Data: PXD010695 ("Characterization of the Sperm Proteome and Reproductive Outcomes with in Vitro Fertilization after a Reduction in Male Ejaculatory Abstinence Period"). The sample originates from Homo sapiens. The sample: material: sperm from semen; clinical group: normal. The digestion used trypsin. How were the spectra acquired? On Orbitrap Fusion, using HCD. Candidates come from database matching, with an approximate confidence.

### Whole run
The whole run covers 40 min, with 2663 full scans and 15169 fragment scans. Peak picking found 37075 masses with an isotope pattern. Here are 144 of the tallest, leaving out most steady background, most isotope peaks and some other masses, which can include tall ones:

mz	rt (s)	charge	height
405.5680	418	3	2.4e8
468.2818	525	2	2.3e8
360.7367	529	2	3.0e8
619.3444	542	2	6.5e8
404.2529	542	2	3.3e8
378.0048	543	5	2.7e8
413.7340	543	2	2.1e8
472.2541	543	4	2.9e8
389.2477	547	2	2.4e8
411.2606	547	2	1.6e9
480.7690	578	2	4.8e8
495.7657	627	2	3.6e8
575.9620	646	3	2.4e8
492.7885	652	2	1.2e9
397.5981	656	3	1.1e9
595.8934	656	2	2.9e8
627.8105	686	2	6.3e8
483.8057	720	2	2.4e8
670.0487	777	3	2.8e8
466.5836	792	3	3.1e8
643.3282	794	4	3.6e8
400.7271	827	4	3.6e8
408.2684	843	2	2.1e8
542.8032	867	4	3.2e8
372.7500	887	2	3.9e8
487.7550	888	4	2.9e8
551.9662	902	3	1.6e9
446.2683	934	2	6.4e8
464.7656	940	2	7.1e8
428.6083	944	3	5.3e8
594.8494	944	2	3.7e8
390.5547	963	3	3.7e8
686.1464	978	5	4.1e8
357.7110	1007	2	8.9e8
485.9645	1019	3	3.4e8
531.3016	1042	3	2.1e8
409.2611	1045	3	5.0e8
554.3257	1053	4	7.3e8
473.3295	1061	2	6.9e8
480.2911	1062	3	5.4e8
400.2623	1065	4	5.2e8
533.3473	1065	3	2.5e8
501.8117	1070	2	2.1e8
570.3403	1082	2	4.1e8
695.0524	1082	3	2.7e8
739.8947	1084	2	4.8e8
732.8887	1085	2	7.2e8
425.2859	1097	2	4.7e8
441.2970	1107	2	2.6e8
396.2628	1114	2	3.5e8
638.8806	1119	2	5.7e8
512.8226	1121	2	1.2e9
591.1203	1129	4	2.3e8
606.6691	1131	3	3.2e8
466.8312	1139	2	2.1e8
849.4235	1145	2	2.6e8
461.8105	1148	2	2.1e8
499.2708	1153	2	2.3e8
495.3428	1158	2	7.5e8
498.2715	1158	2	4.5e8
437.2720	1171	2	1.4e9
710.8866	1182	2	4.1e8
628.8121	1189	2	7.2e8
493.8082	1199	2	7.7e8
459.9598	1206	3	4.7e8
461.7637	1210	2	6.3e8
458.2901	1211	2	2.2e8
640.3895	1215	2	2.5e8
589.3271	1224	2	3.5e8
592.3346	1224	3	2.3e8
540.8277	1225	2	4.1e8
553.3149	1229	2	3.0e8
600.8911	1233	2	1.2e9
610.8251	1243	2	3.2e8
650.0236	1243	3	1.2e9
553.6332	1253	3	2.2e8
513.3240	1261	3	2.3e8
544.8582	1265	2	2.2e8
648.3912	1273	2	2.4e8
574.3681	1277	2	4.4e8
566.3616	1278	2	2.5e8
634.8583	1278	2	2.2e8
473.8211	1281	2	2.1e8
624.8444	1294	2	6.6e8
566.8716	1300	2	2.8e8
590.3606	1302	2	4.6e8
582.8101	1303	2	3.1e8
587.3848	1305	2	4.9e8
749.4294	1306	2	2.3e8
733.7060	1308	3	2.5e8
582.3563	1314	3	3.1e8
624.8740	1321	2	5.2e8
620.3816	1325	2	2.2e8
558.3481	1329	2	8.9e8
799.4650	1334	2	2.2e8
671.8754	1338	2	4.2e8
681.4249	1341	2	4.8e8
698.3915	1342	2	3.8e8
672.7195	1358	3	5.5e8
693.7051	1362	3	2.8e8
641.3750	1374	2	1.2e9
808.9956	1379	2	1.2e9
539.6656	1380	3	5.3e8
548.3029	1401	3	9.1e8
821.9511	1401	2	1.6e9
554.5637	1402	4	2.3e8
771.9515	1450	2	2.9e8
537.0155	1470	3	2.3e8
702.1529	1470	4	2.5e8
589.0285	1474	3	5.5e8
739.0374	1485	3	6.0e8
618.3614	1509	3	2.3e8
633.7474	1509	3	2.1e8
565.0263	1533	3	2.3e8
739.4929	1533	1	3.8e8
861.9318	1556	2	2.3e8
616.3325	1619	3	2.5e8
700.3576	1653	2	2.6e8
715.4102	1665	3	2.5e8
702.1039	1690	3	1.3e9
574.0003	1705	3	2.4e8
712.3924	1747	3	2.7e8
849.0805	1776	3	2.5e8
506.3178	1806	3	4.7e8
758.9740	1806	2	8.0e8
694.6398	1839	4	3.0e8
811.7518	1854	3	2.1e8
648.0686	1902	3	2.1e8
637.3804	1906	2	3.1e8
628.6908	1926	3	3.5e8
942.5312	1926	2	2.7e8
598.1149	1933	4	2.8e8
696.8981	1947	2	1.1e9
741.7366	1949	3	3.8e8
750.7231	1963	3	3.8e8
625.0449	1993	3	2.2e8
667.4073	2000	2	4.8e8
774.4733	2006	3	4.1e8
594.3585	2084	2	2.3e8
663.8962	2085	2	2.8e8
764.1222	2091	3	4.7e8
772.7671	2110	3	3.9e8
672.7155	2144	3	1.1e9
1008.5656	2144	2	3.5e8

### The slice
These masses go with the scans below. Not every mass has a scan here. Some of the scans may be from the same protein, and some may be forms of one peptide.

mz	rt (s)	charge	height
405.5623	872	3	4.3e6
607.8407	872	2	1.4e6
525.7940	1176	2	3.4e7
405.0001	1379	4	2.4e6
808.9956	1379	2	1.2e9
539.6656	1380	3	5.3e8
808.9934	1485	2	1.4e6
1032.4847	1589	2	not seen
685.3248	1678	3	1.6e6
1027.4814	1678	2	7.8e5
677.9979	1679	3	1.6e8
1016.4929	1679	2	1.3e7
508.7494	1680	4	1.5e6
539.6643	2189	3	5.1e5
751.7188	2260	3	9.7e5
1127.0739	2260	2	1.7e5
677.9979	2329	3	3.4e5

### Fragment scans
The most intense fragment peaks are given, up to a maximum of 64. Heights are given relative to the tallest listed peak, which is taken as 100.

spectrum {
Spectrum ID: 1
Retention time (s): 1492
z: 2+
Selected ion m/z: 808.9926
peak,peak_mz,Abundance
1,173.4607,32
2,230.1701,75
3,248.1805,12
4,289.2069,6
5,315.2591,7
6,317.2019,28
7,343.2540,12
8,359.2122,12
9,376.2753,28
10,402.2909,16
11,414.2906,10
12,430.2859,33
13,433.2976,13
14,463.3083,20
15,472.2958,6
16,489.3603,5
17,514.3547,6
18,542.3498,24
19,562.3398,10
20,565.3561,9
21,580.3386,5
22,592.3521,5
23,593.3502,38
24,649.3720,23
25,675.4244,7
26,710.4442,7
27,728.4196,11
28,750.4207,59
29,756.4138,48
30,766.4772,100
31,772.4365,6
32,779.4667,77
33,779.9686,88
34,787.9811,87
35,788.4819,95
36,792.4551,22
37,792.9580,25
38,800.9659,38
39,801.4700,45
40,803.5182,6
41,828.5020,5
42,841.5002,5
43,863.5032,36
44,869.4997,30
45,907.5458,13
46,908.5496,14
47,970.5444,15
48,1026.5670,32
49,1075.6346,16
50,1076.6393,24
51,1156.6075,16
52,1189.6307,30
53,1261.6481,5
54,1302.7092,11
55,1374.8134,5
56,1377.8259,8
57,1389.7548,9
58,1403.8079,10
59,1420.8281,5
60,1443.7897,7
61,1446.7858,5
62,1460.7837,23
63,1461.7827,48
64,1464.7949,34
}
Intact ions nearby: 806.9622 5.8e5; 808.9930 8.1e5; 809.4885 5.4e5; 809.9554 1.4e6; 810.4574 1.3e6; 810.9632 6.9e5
First choice: (+229.16)-LAQPAPYSAIK(+229.16) (fairly high, 90%)
From: Glyceraldehyde-3-phosphate dehydrogenase, testis-specific (GAPDHS, O14556)
Annotation:
y1	376.2753
y2	489.3603
y6	907.5458
y8	1075.6346
b1	343.2540
b2	414.2906
b3	542.3498
b5	710.4442
y9-H2O^2+	593.3502
a1	315.2591
a3	514.3547
whole tag	230.1701
y6 13C	908.5496

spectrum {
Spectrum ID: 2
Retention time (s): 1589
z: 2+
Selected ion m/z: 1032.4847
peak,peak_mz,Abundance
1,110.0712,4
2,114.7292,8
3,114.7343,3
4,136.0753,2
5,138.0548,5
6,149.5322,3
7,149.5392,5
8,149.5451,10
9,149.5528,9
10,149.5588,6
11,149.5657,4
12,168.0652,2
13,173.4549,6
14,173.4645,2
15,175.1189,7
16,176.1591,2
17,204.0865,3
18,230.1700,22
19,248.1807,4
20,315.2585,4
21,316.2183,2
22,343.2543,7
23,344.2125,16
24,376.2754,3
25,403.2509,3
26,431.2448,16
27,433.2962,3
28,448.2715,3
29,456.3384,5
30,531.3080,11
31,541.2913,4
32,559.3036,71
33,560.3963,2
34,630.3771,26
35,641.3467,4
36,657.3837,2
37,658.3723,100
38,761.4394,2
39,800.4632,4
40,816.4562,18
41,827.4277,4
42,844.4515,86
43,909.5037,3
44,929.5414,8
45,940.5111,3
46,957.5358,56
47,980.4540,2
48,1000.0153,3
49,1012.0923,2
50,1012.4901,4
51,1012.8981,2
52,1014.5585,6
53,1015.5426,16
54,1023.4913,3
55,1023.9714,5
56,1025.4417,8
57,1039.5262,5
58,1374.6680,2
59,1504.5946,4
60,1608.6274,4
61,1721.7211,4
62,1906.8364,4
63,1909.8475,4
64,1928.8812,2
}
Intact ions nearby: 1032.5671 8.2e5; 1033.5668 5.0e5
First choice: (+229.16)-LISW(+31.99)YDNEYGYSHR (low, 40%)
From: Glyceraldehyde-3-phosphate dehydrogenase, testis-specific (GAPDHS, O14556), if the peptide is right
Annotation:
y1	175.1189
y8	1025.4417
y12	1608.6274
y13	1721.7211
b1	343.2543
b2	456.3384
b4	761.4394
b6	1039.5262
a1	315.2585
prec-NH3^2+	1023.9714
imm. H	110.0712
imm. Y	136.0753
whole tag	230.1700

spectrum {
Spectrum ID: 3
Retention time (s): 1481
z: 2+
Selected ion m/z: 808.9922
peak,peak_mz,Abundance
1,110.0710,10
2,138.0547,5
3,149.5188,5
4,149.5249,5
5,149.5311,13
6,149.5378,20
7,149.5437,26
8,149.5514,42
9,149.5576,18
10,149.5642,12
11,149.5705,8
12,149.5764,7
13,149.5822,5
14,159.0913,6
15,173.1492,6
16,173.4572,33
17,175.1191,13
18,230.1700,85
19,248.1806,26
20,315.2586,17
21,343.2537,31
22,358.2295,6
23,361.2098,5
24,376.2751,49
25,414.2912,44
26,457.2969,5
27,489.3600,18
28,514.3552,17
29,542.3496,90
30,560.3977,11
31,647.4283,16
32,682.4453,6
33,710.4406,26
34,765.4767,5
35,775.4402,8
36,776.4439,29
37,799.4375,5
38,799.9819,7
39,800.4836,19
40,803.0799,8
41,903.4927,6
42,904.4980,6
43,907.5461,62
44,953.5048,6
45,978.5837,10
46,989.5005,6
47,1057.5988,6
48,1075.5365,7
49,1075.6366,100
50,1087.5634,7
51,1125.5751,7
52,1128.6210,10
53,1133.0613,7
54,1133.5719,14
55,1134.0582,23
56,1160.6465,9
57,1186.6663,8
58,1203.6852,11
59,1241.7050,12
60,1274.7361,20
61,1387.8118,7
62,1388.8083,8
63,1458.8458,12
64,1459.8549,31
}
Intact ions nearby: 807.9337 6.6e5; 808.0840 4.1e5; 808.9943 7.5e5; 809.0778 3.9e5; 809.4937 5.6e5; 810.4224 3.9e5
Same precursor as scan 1 and at about the same time. Shared peaks include that scan's b1, b2, b3, b5, y1, y2, y6 and y8.
First choice: (+229.16)-LAQPAPYSAIK(+229.16) (high, 99%)
From: Glyceraldehyde-3-phosphate dehydrogenase, testis-specific (GAPDHS, O14556)
Annotation:
y1	376.2751
y2	489.3600
y3	560.3977
y4	647.4283
y6	907.5461
y7	978.5837
y8	1075.6366
y9	1203.6852
y10	1274.7361
b1	343.2537
b2	414.2912
b3	542.3496
b5	710.4406
b8	1057.5988
b9	1128.6210
b10	1241.7050
y9-NH3	1186.6663
a1	315.2586
a3	514.3552
a5	682.4453
prec-H2O^2+	799.9819
prec-NH3^2+	800.4836
whole tag	230.1700

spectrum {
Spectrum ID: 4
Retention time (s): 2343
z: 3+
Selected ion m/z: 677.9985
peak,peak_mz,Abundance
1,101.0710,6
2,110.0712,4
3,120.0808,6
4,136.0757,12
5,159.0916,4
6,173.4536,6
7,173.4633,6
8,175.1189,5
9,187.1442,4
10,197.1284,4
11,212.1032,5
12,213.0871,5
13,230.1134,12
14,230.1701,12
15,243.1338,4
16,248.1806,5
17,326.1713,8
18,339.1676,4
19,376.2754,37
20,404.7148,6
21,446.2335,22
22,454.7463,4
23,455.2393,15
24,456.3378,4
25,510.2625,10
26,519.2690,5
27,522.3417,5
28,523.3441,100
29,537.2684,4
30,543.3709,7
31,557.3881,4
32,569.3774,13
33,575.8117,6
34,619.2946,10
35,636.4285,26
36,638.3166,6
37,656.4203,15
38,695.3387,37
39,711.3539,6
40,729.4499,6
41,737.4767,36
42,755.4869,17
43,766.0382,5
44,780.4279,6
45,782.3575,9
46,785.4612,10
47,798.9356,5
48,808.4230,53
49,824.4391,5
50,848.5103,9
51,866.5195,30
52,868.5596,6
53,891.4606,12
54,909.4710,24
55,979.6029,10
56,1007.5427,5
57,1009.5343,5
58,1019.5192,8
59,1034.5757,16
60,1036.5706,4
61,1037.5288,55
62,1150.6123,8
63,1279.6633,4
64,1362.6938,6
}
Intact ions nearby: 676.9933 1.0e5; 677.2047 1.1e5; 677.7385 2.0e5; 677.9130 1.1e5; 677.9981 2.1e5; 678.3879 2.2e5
First choice: (+229.16)-LISWYDNEYGYSHR (fairly high, 90%)
From: Glyceraldehyde-3-phosphate dehydrogenase, testis-specific (GAPDHS, O14556)
Annotation:
y1	175.1189
y5	619.2946
y6	782.3575
b2	456.3378
b3	543.3709
b4	729.4499
b6	1007.5427
imm. H	110.0712
imm. Y	136.0757
imm. W	159.0916
whole tag	230.1701

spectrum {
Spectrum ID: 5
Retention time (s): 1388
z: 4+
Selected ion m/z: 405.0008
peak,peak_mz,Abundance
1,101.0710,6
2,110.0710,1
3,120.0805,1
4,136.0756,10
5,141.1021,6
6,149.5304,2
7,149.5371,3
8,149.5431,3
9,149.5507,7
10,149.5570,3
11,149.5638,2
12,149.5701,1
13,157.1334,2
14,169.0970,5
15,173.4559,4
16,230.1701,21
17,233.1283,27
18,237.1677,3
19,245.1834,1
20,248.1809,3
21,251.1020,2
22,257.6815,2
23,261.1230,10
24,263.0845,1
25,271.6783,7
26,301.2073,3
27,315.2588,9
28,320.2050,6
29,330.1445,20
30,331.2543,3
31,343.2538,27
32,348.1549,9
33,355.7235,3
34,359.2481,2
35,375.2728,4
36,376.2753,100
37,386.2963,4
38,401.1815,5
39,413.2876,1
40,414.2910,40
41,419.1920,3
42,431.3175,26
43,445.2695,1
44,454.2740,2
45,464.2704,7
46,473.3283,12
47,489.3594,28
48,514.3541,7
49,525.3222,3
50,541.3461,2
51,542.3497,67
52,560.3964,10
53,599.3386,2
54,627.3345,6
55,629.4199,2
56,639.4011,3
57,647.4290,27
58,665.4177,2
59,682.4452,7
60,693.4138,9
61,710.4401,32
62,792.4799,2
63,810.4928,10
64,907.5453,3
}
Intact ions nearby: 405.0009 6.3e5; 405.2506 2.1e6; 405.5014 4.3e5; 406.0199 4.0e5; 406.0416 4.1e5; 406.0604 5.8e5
The same neutral mass as scan 1, in a different charge state, but 2 min earlier. Recurring here: scan 1's b1, b2, b3, b5, y1, y2 and y6.
First choice: (+229.16)-LAQPAPYSAIK(+229.16) (high, 99%)
From: Glyceraldehyde-3-phosphate dehydrogenase, testis-specific (GAPDHS, O14556)
Annotation:
y1	376.2753
y2	489.3594
y2^2+	245.1834
y3	560.3964
y4	647.4290
y5	810.4928
y6	907.5453
y6^2+	454.2740
b1	343.2538
b2	414.2910
b3	542.3497
b4	639.4011
b5	710.4401
y1-NH3	359.2481
y4-H2O	629.4199
y5-H2O	792.4799
y6-H2O^2+	445.2695
b3-NH3	525.3222
b5-NH3	693.4138
a1	315.2588
a2	386.2963
a3	514.3541
a5	682.4452
int. PA-CO	141.1021
int. PA	169.0970
int. PY-CO	233.1283
int. YS	251.1020
int. PY	261.1230
int. PYS-H2O	330.1445
int. PYS	348.1549
int. APYS	419.1920
imm. Q	101.0710
imm. Y	136.0756
whole tag	230.1701

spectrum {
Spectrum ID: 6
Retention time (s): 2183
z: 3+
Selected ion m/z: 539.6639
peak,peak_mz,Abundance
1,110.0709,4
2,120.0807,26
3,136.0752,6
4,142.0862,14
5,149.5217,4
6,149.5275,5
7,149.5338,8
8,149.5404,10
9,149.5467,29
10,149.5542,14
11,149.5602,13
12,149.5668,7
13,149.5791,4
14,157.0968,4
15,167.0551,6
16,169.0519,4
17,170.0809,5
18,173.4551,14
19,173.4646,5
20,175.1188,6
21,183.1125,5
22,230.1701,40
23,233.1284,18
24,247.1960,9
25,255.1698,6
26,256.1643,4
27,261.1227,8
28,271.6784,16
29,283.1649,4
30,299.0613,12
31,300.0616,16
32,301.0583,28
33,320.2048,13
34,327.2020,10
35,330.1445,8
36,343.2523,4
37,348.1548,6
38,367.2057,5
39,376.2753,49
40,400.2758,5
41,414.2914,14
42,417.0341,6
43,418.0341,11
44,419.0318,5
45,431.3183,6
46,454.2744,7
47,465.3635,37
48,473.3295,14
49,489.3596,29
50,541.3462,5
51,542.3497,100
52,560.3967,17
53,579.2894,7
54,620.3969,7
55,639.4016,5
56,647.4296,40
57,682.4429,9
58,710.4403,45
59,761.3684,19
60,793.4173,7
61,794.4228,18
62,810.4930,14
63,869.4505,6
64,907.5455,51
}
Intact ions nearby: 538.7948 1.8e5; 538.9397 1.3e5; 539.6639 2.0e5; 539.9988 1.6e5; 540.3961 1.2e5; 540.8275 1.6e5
Same neutral mass as scan 3, in a different charge state, but 12 min later. The peaks in common include scan 3's b2, b3, b5, y1, y2, y3, y4 and y6.
First choice: (+229.16)-LAQPAPYSAIK(+229.16) (high, 99%)
From: Glyceraldehyde-3-phosphate dehydrogenase, testis-specific (GAPDHS, O14556)
Annotation:
y1	376.2753
y2	489.3596
y3	560.3967
y4	647.4296
y5	810.4930
y6	907.5455
y6^2+	454.2744
b1	343.2523
b2	414.2914
b3	542.3497
b4	639.4016
b5	710.4403
a5	682.4429
int. PY-CO	233.1284
int. PY	261.1227
int. PYS-H2O	330.1445
int. PYS	348.1548
imm. Y	136.0752
whole tag	230.1701

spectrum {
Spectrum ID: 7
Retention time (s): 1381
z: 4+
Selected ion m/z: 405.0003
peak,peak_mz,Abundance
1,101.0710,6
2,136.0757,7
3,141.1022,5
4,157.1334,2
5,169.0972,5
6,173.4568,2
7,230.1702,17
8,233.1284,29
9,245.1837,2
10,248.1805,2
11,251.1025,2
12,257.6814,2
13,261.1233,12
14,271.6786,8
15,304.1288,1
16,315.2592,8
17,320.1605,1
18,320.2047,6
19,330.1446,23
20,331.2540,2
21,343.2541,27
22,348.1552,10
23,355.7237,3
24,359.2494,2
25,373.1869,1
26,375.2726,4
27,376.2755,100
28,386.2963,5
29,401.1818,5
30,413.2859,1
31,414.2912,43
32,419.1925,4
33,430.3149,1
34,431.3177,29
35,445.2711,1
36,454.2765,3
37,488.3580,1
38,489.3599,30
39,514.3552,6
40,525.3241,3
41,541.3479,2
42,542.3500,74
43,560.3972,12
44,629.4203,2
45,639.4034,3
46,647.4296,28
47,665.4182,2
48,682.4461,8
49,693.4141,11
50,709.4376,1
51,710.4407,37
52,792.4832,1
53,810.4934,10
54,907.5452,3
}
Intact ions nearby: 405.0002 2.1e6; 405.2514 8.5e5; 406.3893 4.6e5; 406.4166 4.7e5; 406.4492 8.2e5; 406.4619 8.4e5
The same neutral mass as scan 1, at another charge, but 2 min earlier. The peaks in common include scan 1's b1, b2, b3, b5, y1, y2 and y6.
First choice: (+229.16)-LAQPAPYSAIK(+229.16) (high, 99%)
From: Glyceraldehyde-3-phosphate dehydrogenase, testis-specific (GAPDHS, O14556)
Annotation:
y1	376.2755
y2	489.3599
y2^2+	245.1837
y3	560.3972
y4	647.4296
y5	810.4934
y6	907.5452
y6^2+	454.2765
b1	343.2541
b2	414.2912
b3	542.3500
b4	639.4034
b5	710.4407
y1-NH3	359.2494
y4-H2O	629.4203
y5-H2O	792.4832
y6-H2O^2+	445.2711
b3-NH3	525.3241
b5-NH3	693.4141
a1	315.2592
a2	386.2963
a3	514.3552
a5	682.4461
int. PA-CO	141.1022
int. PA	169.0972
int. PY-CO	233.1284
int. YS	251.1025
int. PY	261.1233
int. PYS-H2O	330.1446
int. PYS	348.1552
int. APYS	419.1925
imm. Q	101.0710
imm. Y	136.0757
whole tag	230.1702

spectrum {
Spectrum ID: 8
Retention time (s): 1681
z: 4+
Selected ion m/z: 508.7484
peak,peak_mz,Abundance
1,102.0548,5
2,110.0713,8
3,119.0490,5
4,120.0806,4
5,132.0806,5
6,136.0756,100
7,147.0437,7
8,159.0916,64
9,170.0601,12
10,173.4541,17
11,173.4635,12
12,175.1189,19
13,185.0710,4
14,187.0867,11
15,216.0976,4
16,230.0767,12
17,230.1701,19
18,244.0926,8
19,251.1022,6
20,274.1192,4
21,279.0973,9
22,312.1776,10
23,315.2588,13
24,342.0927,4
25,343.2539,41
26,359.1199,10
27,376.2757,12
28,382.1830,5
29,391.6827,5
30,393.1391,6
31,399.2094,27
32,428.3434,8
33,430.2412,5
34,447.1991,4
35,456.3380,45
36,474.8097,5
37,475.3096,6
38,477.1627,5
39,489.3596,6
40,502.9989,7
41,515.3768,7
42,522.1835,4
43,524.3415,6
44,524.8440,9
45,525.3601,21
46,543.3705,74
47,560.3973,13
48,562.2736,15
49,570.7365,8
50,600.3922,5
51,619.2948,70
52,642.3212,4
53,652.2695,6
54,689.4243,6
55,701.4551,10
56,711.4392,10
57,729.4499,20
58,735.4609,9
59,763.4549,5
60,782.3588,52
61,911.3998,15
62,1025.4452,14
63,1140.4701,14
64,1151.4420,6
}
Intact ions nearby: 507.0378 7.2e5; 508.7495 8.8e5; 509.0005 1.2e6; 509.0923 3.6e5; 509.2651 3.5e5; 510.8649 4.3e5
The same neutral mass as scan 4, in a different charge state, but 11 min earlier. Recurring here: scan 4's b2, b3, b4, y1, y5 and y6.
First choice: (+229.16)-LISWYDNEYGYSHR (high, 99%)
From: Glyceraldehyde-3-phosphate dehydrogenase, testis-specific (GAPDHS, O14556)
Annotation:
y1	175.1189
y2	312.1776
y3	399.2094
y4	562.2736
y5	619.2948
y6	782.3588
y6^2+	391.6827
y7	911.3998
y8	1025.4452
y9	1140.4701
y9^2+	570.7365
y10^2+	652.2695
b1	343.2539
b2	456.3380
b3	543.3705
b4	729.4499
y3-NH3	382.1830
y7-H2O^2+	447.1991
b3-H2O	525.3601
b4-H2O	711.4392
a1	315.2588
a2	428.3434
a3	515.3768
a4	701.4551
int. NE-CO	216.0976
int. DN	230.0767
int. NE	244.0926
int. YS	251.1022
int. SW	274.1192
int. YD	279.0973
int. DNE	359.1199
int. YDN	393.1391
int. YDNE	522.1835
imm. E	102.0548
imm. H	110.0713
imm. Y	136.0756
imm. W	159.0916
whole tag	230.1701

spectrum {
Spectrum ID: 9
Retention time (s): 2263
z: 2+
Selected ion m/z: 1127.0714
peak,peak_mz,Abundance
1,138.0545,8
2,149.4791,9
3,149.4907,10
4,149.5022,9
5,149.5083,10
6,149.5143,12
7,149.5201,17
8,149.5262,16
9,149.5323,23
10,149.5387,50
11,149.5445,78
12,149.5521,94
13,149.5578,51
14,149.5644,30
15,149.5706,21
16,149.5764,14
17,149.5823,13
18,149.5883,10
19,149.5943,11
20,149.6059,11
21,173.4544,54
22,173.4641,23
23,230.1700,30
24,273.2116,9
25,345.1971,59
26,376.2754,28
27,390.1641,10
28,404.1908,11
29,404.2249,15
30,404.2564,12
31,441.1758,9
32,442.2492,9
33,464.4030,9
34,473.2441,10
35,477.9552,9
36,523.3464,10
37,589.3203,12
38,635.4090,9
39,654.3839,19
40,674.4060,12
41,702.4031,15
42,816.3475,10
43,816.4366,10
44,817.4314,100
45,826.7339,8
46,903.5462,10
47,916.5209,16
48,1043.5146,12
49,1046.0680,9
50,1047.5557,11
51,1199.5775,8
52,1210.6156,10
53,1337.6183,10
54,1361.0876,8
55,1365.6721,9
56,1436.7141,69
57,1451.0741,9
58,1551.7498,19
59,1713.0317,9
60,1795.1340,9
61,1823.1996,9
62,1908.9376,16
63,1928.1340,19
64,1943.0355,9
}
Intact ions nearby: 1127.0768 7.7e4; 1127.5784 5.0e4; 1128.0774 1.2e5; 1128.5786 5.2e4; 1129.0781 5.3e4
First choice: (+229.16)-DPFIDPEYMVYMFK(+229.16) (high, 99%)
From: Glyceraldehyde-3-phosphate dehydrogenase, testis-specific (GAPDHS, O14556)
Annotation:
y1	376.2754
y2	523.3464
y3	654.3839
y5	916.5209
y6	1047.5557
y7	1210.6156
y10	1551.7498
y13	1908.9376
b1	345.1971
b2	442.2492
b3	589.3203
b4	702.4031
b5	817.4314
b7	1043.5146
b9	1337.6183
b10	1436.7141
a4	674.4060
int. PEY	390.1641
whole tag	230.1700

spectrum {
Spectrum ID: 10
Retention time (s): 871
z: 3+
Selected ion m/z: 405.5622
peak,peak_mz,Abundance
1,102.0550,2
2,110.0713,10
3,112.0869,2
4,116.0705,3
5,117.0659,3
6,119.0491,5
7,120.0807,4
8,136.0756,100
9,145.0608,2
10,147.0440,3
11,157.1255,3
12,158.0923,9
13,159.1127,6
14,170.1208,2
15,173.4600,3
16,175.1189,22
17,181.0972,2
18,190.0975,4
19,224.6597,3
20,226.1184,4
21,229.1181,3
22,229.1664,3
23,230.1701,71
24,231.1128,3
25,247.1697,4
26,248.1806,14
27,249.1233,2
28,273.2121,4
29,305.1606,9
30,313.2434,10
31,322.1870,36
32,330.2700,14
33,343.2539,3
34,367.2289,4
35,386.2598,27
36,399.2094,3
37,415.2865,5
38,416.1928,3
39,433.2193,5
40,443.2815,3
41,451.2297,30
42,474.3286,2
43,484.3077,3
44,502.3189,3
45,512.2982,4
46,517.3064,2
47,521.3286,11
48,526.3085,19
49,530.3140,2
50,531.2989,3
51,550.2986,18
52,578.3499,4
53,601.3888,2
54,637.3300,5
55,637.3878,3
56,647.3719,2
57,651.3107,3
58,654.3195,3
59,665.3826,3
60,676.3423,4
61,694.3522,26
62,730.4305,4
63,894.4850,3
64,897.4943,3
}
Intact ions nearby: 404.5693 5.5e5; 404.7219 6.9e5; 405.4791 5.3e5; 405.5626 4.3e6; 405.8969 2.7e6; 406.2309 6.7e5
First choice: YK(+229.16)GSVEFR (high, 99%)
From: Glyceraldehyde-3-phosphate dehydrogenase, testis-specific (GAPDHS, O14556)
Annotation:
y1	175.1189
y2	322.1870
y3	451.2297
y3^2+	226.1184
y4	550.2986
y5	637.3300
y6	694.3522
y7^2+	526.3085
b2	521.3286
b3	578.3499
b4	665.3826
y1-NH3	158.0923
y2-NH3	305.1606
y3-H2O	433.2193
y6-H2O	676.3423
y7-H2O^2+	517.3064
b4-H2O	647.3719
a4	637.3878
int. GS-CO	117.0659
int. GS	145.0608
int. VE	229.1181
int. K(+229.16)G	415.2865
int. K(+229.16)GS-H2O	484.3077
int. K(+229.16)GS	502.3189
int. K(+229.16)GSV	601.3888
imm. E	102.0550
imm. R-NH3	112.0869
imm. F	120.0807
imm. Y	136.0756
whole tag	230.1701

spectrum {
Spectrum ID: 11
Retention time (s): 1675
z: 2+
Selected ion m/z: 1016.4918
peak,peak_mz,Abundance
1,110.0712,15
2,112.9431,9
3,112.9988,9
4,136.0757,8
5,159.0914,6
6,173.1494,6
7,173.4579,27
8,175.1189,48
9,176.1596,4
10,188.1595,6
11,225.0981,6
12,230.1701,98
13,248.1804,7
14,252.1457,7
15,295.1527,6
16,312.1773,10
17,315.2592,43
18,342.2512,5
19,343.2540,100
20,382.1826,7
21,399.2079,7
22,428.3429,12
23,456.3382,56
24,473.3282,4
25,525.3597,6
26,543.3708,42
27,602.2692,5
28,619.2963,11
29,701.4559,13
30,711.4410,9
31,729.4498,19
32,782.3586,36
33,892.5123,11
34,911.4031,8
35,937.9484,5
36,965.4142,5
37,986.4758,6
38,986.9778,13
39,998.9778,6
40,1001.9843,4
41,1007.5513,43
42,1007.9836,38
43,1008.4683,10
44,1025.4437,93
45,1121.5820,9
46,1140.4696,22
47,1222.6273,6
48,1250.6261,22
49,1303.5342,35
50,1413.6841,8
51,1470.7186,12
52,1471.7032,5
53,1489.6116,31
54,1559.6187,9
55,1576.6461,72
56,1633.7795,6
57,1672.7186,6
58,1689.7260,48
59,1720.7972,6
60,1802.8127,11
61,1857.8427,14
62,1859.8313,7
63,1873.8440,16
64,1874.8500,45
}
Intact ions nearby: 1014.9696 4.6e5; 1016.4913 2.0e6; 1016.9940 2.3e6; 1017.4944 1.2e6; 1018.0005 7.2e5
Same neutral mass as scan 8, in a different charge state and at about the same time. Shared peaks include scan 8's y1, y2, y3, y5, y6, y7, y8 and y9.
First choice: (+229.16)-LISWYDNEYGYSHR (high, 99%)
From: Glyceraldehyde-3-phosphate dehydrogenase, testis-specific (GAPDHS, O14556)
Annotation:
y1	175.1189
y2	312.1773
y3	399.2079
y5	619.2963
y6	782.3586
y7	911.4031
y8	1025.4437
y9	1140.4696
y10	1303.5342
y11	1489.6116
y12	1576.6461
y13	1689.7260
b1	343.2540
b2	456.3382
b3	543.3708
b4	729.4498
b5	892.5123
b7	1121.5820
b8	1250.6261
b9	1413.6841
b10	1470.7186
b11	1633.7795
b12	1720.7972
y2-NH3	295.1527
y3-NH3	382.1826
y5-NH3	602.2692
y12-NH3	1559.6187
b3-H2O	525.3597
b4-H2O	711.4410
a1	315.2592
a2	428.3429
a4	701.4559
a8	1222.6273
prec-NH3^2+	1007.9836
int. SH	225.0981
imm. H	110.0712
imm. Y	136.0757
imm. W	159.0914
whole tag	230.1701

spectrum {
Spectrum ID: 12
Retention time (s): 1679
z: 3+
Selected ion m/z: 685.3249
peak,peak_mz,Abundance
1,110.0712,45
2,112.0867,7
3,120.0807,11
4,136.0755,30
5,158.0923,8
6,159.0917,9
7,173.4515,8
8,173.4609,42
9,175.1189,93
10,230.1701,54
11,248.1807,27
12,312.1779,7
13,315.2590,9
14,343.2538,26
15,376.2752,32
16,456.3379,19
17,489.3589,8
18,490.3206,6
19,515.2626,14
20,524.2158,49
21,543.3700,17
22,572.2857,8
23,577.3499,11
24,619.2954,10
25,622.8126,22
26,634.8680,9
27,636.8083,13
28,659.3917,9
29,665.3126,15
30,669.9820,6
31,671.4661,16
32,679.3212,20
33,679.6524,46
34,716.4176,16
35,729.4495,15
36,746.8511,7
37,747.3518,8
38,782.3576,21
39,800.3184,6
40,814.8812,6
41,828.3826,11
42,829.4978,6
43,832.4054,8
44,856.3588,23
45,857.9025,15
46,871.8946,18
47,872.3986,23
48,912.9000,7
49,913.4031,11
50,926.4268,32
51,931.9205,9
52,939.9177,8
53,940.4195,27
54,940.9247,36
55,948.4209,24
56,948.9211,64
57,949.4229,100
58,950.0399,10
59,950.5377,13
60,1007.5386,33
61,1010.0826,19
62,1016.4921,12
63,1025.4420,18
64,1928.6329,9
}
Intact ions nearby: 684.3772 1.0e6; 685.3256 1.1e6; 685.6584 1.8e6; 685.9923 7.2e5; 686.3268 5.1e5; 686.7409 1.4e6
Against scan 4, the neutral mass is about 21.98 Da heavier. The peaks in common include scan 4's b2, b3, b4, y1, y5 and y6.
First choice: (+229.16)-LISWYDNEYGYSHR + a sodium ion in place of a proton (+21.982 Da) (site open) (fairly high, 90%)
From: Glyceraldehyde-3-phosphate dehydrogenase, testis-specific (GAPDHS, O14556)
Annotation:
y1	175.1189
y2	312.1779
y5	619.2954
y6	782.3576
y8	1025.4420
y13^2+	856.3588
b1	343.2538
b2	456.3379
b3	543.3700
b4	729.4495
b13^2+	940.4195
y1-NH3	158.0923
b13-NH3^2+	931.9205
a1	315.2590
prec-H2O^3+	679.3212
prec-NH3^3+	679.6524
imm. H	110.0712
imm. R-NH3	112.0867
imm. Y	136.0755
imm. W	159.0917
whole tag	230.1701
b13^2+ 13C	940.9247

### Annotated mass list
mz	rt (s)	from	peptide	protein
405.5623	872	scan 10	YK(+229.16)GSVEFR	GAPDHS
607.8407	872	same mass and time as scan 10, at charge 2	YK(+229.16)GSVEFR	GAPDHS
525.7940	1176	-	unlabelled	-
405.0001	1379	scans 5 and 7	(+229.16)-LAQPAPYSAIK(+229.16)	GAPDHS
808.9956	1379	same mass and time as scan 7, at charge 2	(+229.16)-LAQPAPYSAIK(+229.16)	GAPDHS
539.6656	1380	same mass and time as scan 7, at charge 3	(+229.16)-LAQPAPYSAIK(+229.16)	GAPDHS
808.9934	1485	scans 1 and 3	(+229.16)-LAQPAPYSAIK(+229.16)	GAPDHS
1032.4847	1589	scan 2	(+229.16)-LISW(+31.99)YDNEYGYSHR (only a guess)	GAPDHS, if the peptide is right
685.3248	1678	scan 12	(+229.16)-LISWYDNEYGYSHR plus a sodium ion in place of a proton (+21.982 Da), site not determined	GAPDHS
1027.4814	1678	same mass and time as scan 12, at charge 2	(+229.16)-LISWYDNEYGYSHR, carrying a sodium ion in place of a proton (+21.982 Da) at an undetermined site	GAPDHS
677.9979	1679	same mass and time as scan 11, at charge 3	(+229.16)-LISWYDNEYGYSHR	GAPDHS
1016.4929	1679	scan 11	(+229.16)-LISWYDNEYGYSHR	GAPDHS
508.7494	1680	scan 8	(+229.16)-LISWYDNEYGYSHR	GAPDHS
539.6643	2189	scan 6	(+229.16)-LAQPAPYSAIK(+229.16)	GAPDHS
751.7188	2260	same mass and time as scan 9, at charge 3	(+229.16)-DPFIDPEYMVYMFK(+229.16)	GAPDHS
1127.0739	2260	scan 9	(+229.16)-DPFIDPEYMVYMFK(+229.16)	GAPDHS
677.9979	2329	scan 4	(+229.16)-LISWYDNEYGYSHR	GAPDHS

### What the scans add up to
- Scans 1, 3, 4, 5, 6, 7, 8, 9, 10, 11 and 12: 4 peptides of Glyceraldehyde-3-phosphate dehydrogenase, testis-specific (GAPDHS, O14556). These scans cover residues 106-119, 127-134, 321-331 and 382-395 of its 408 residues. Scan 2 may belong here too.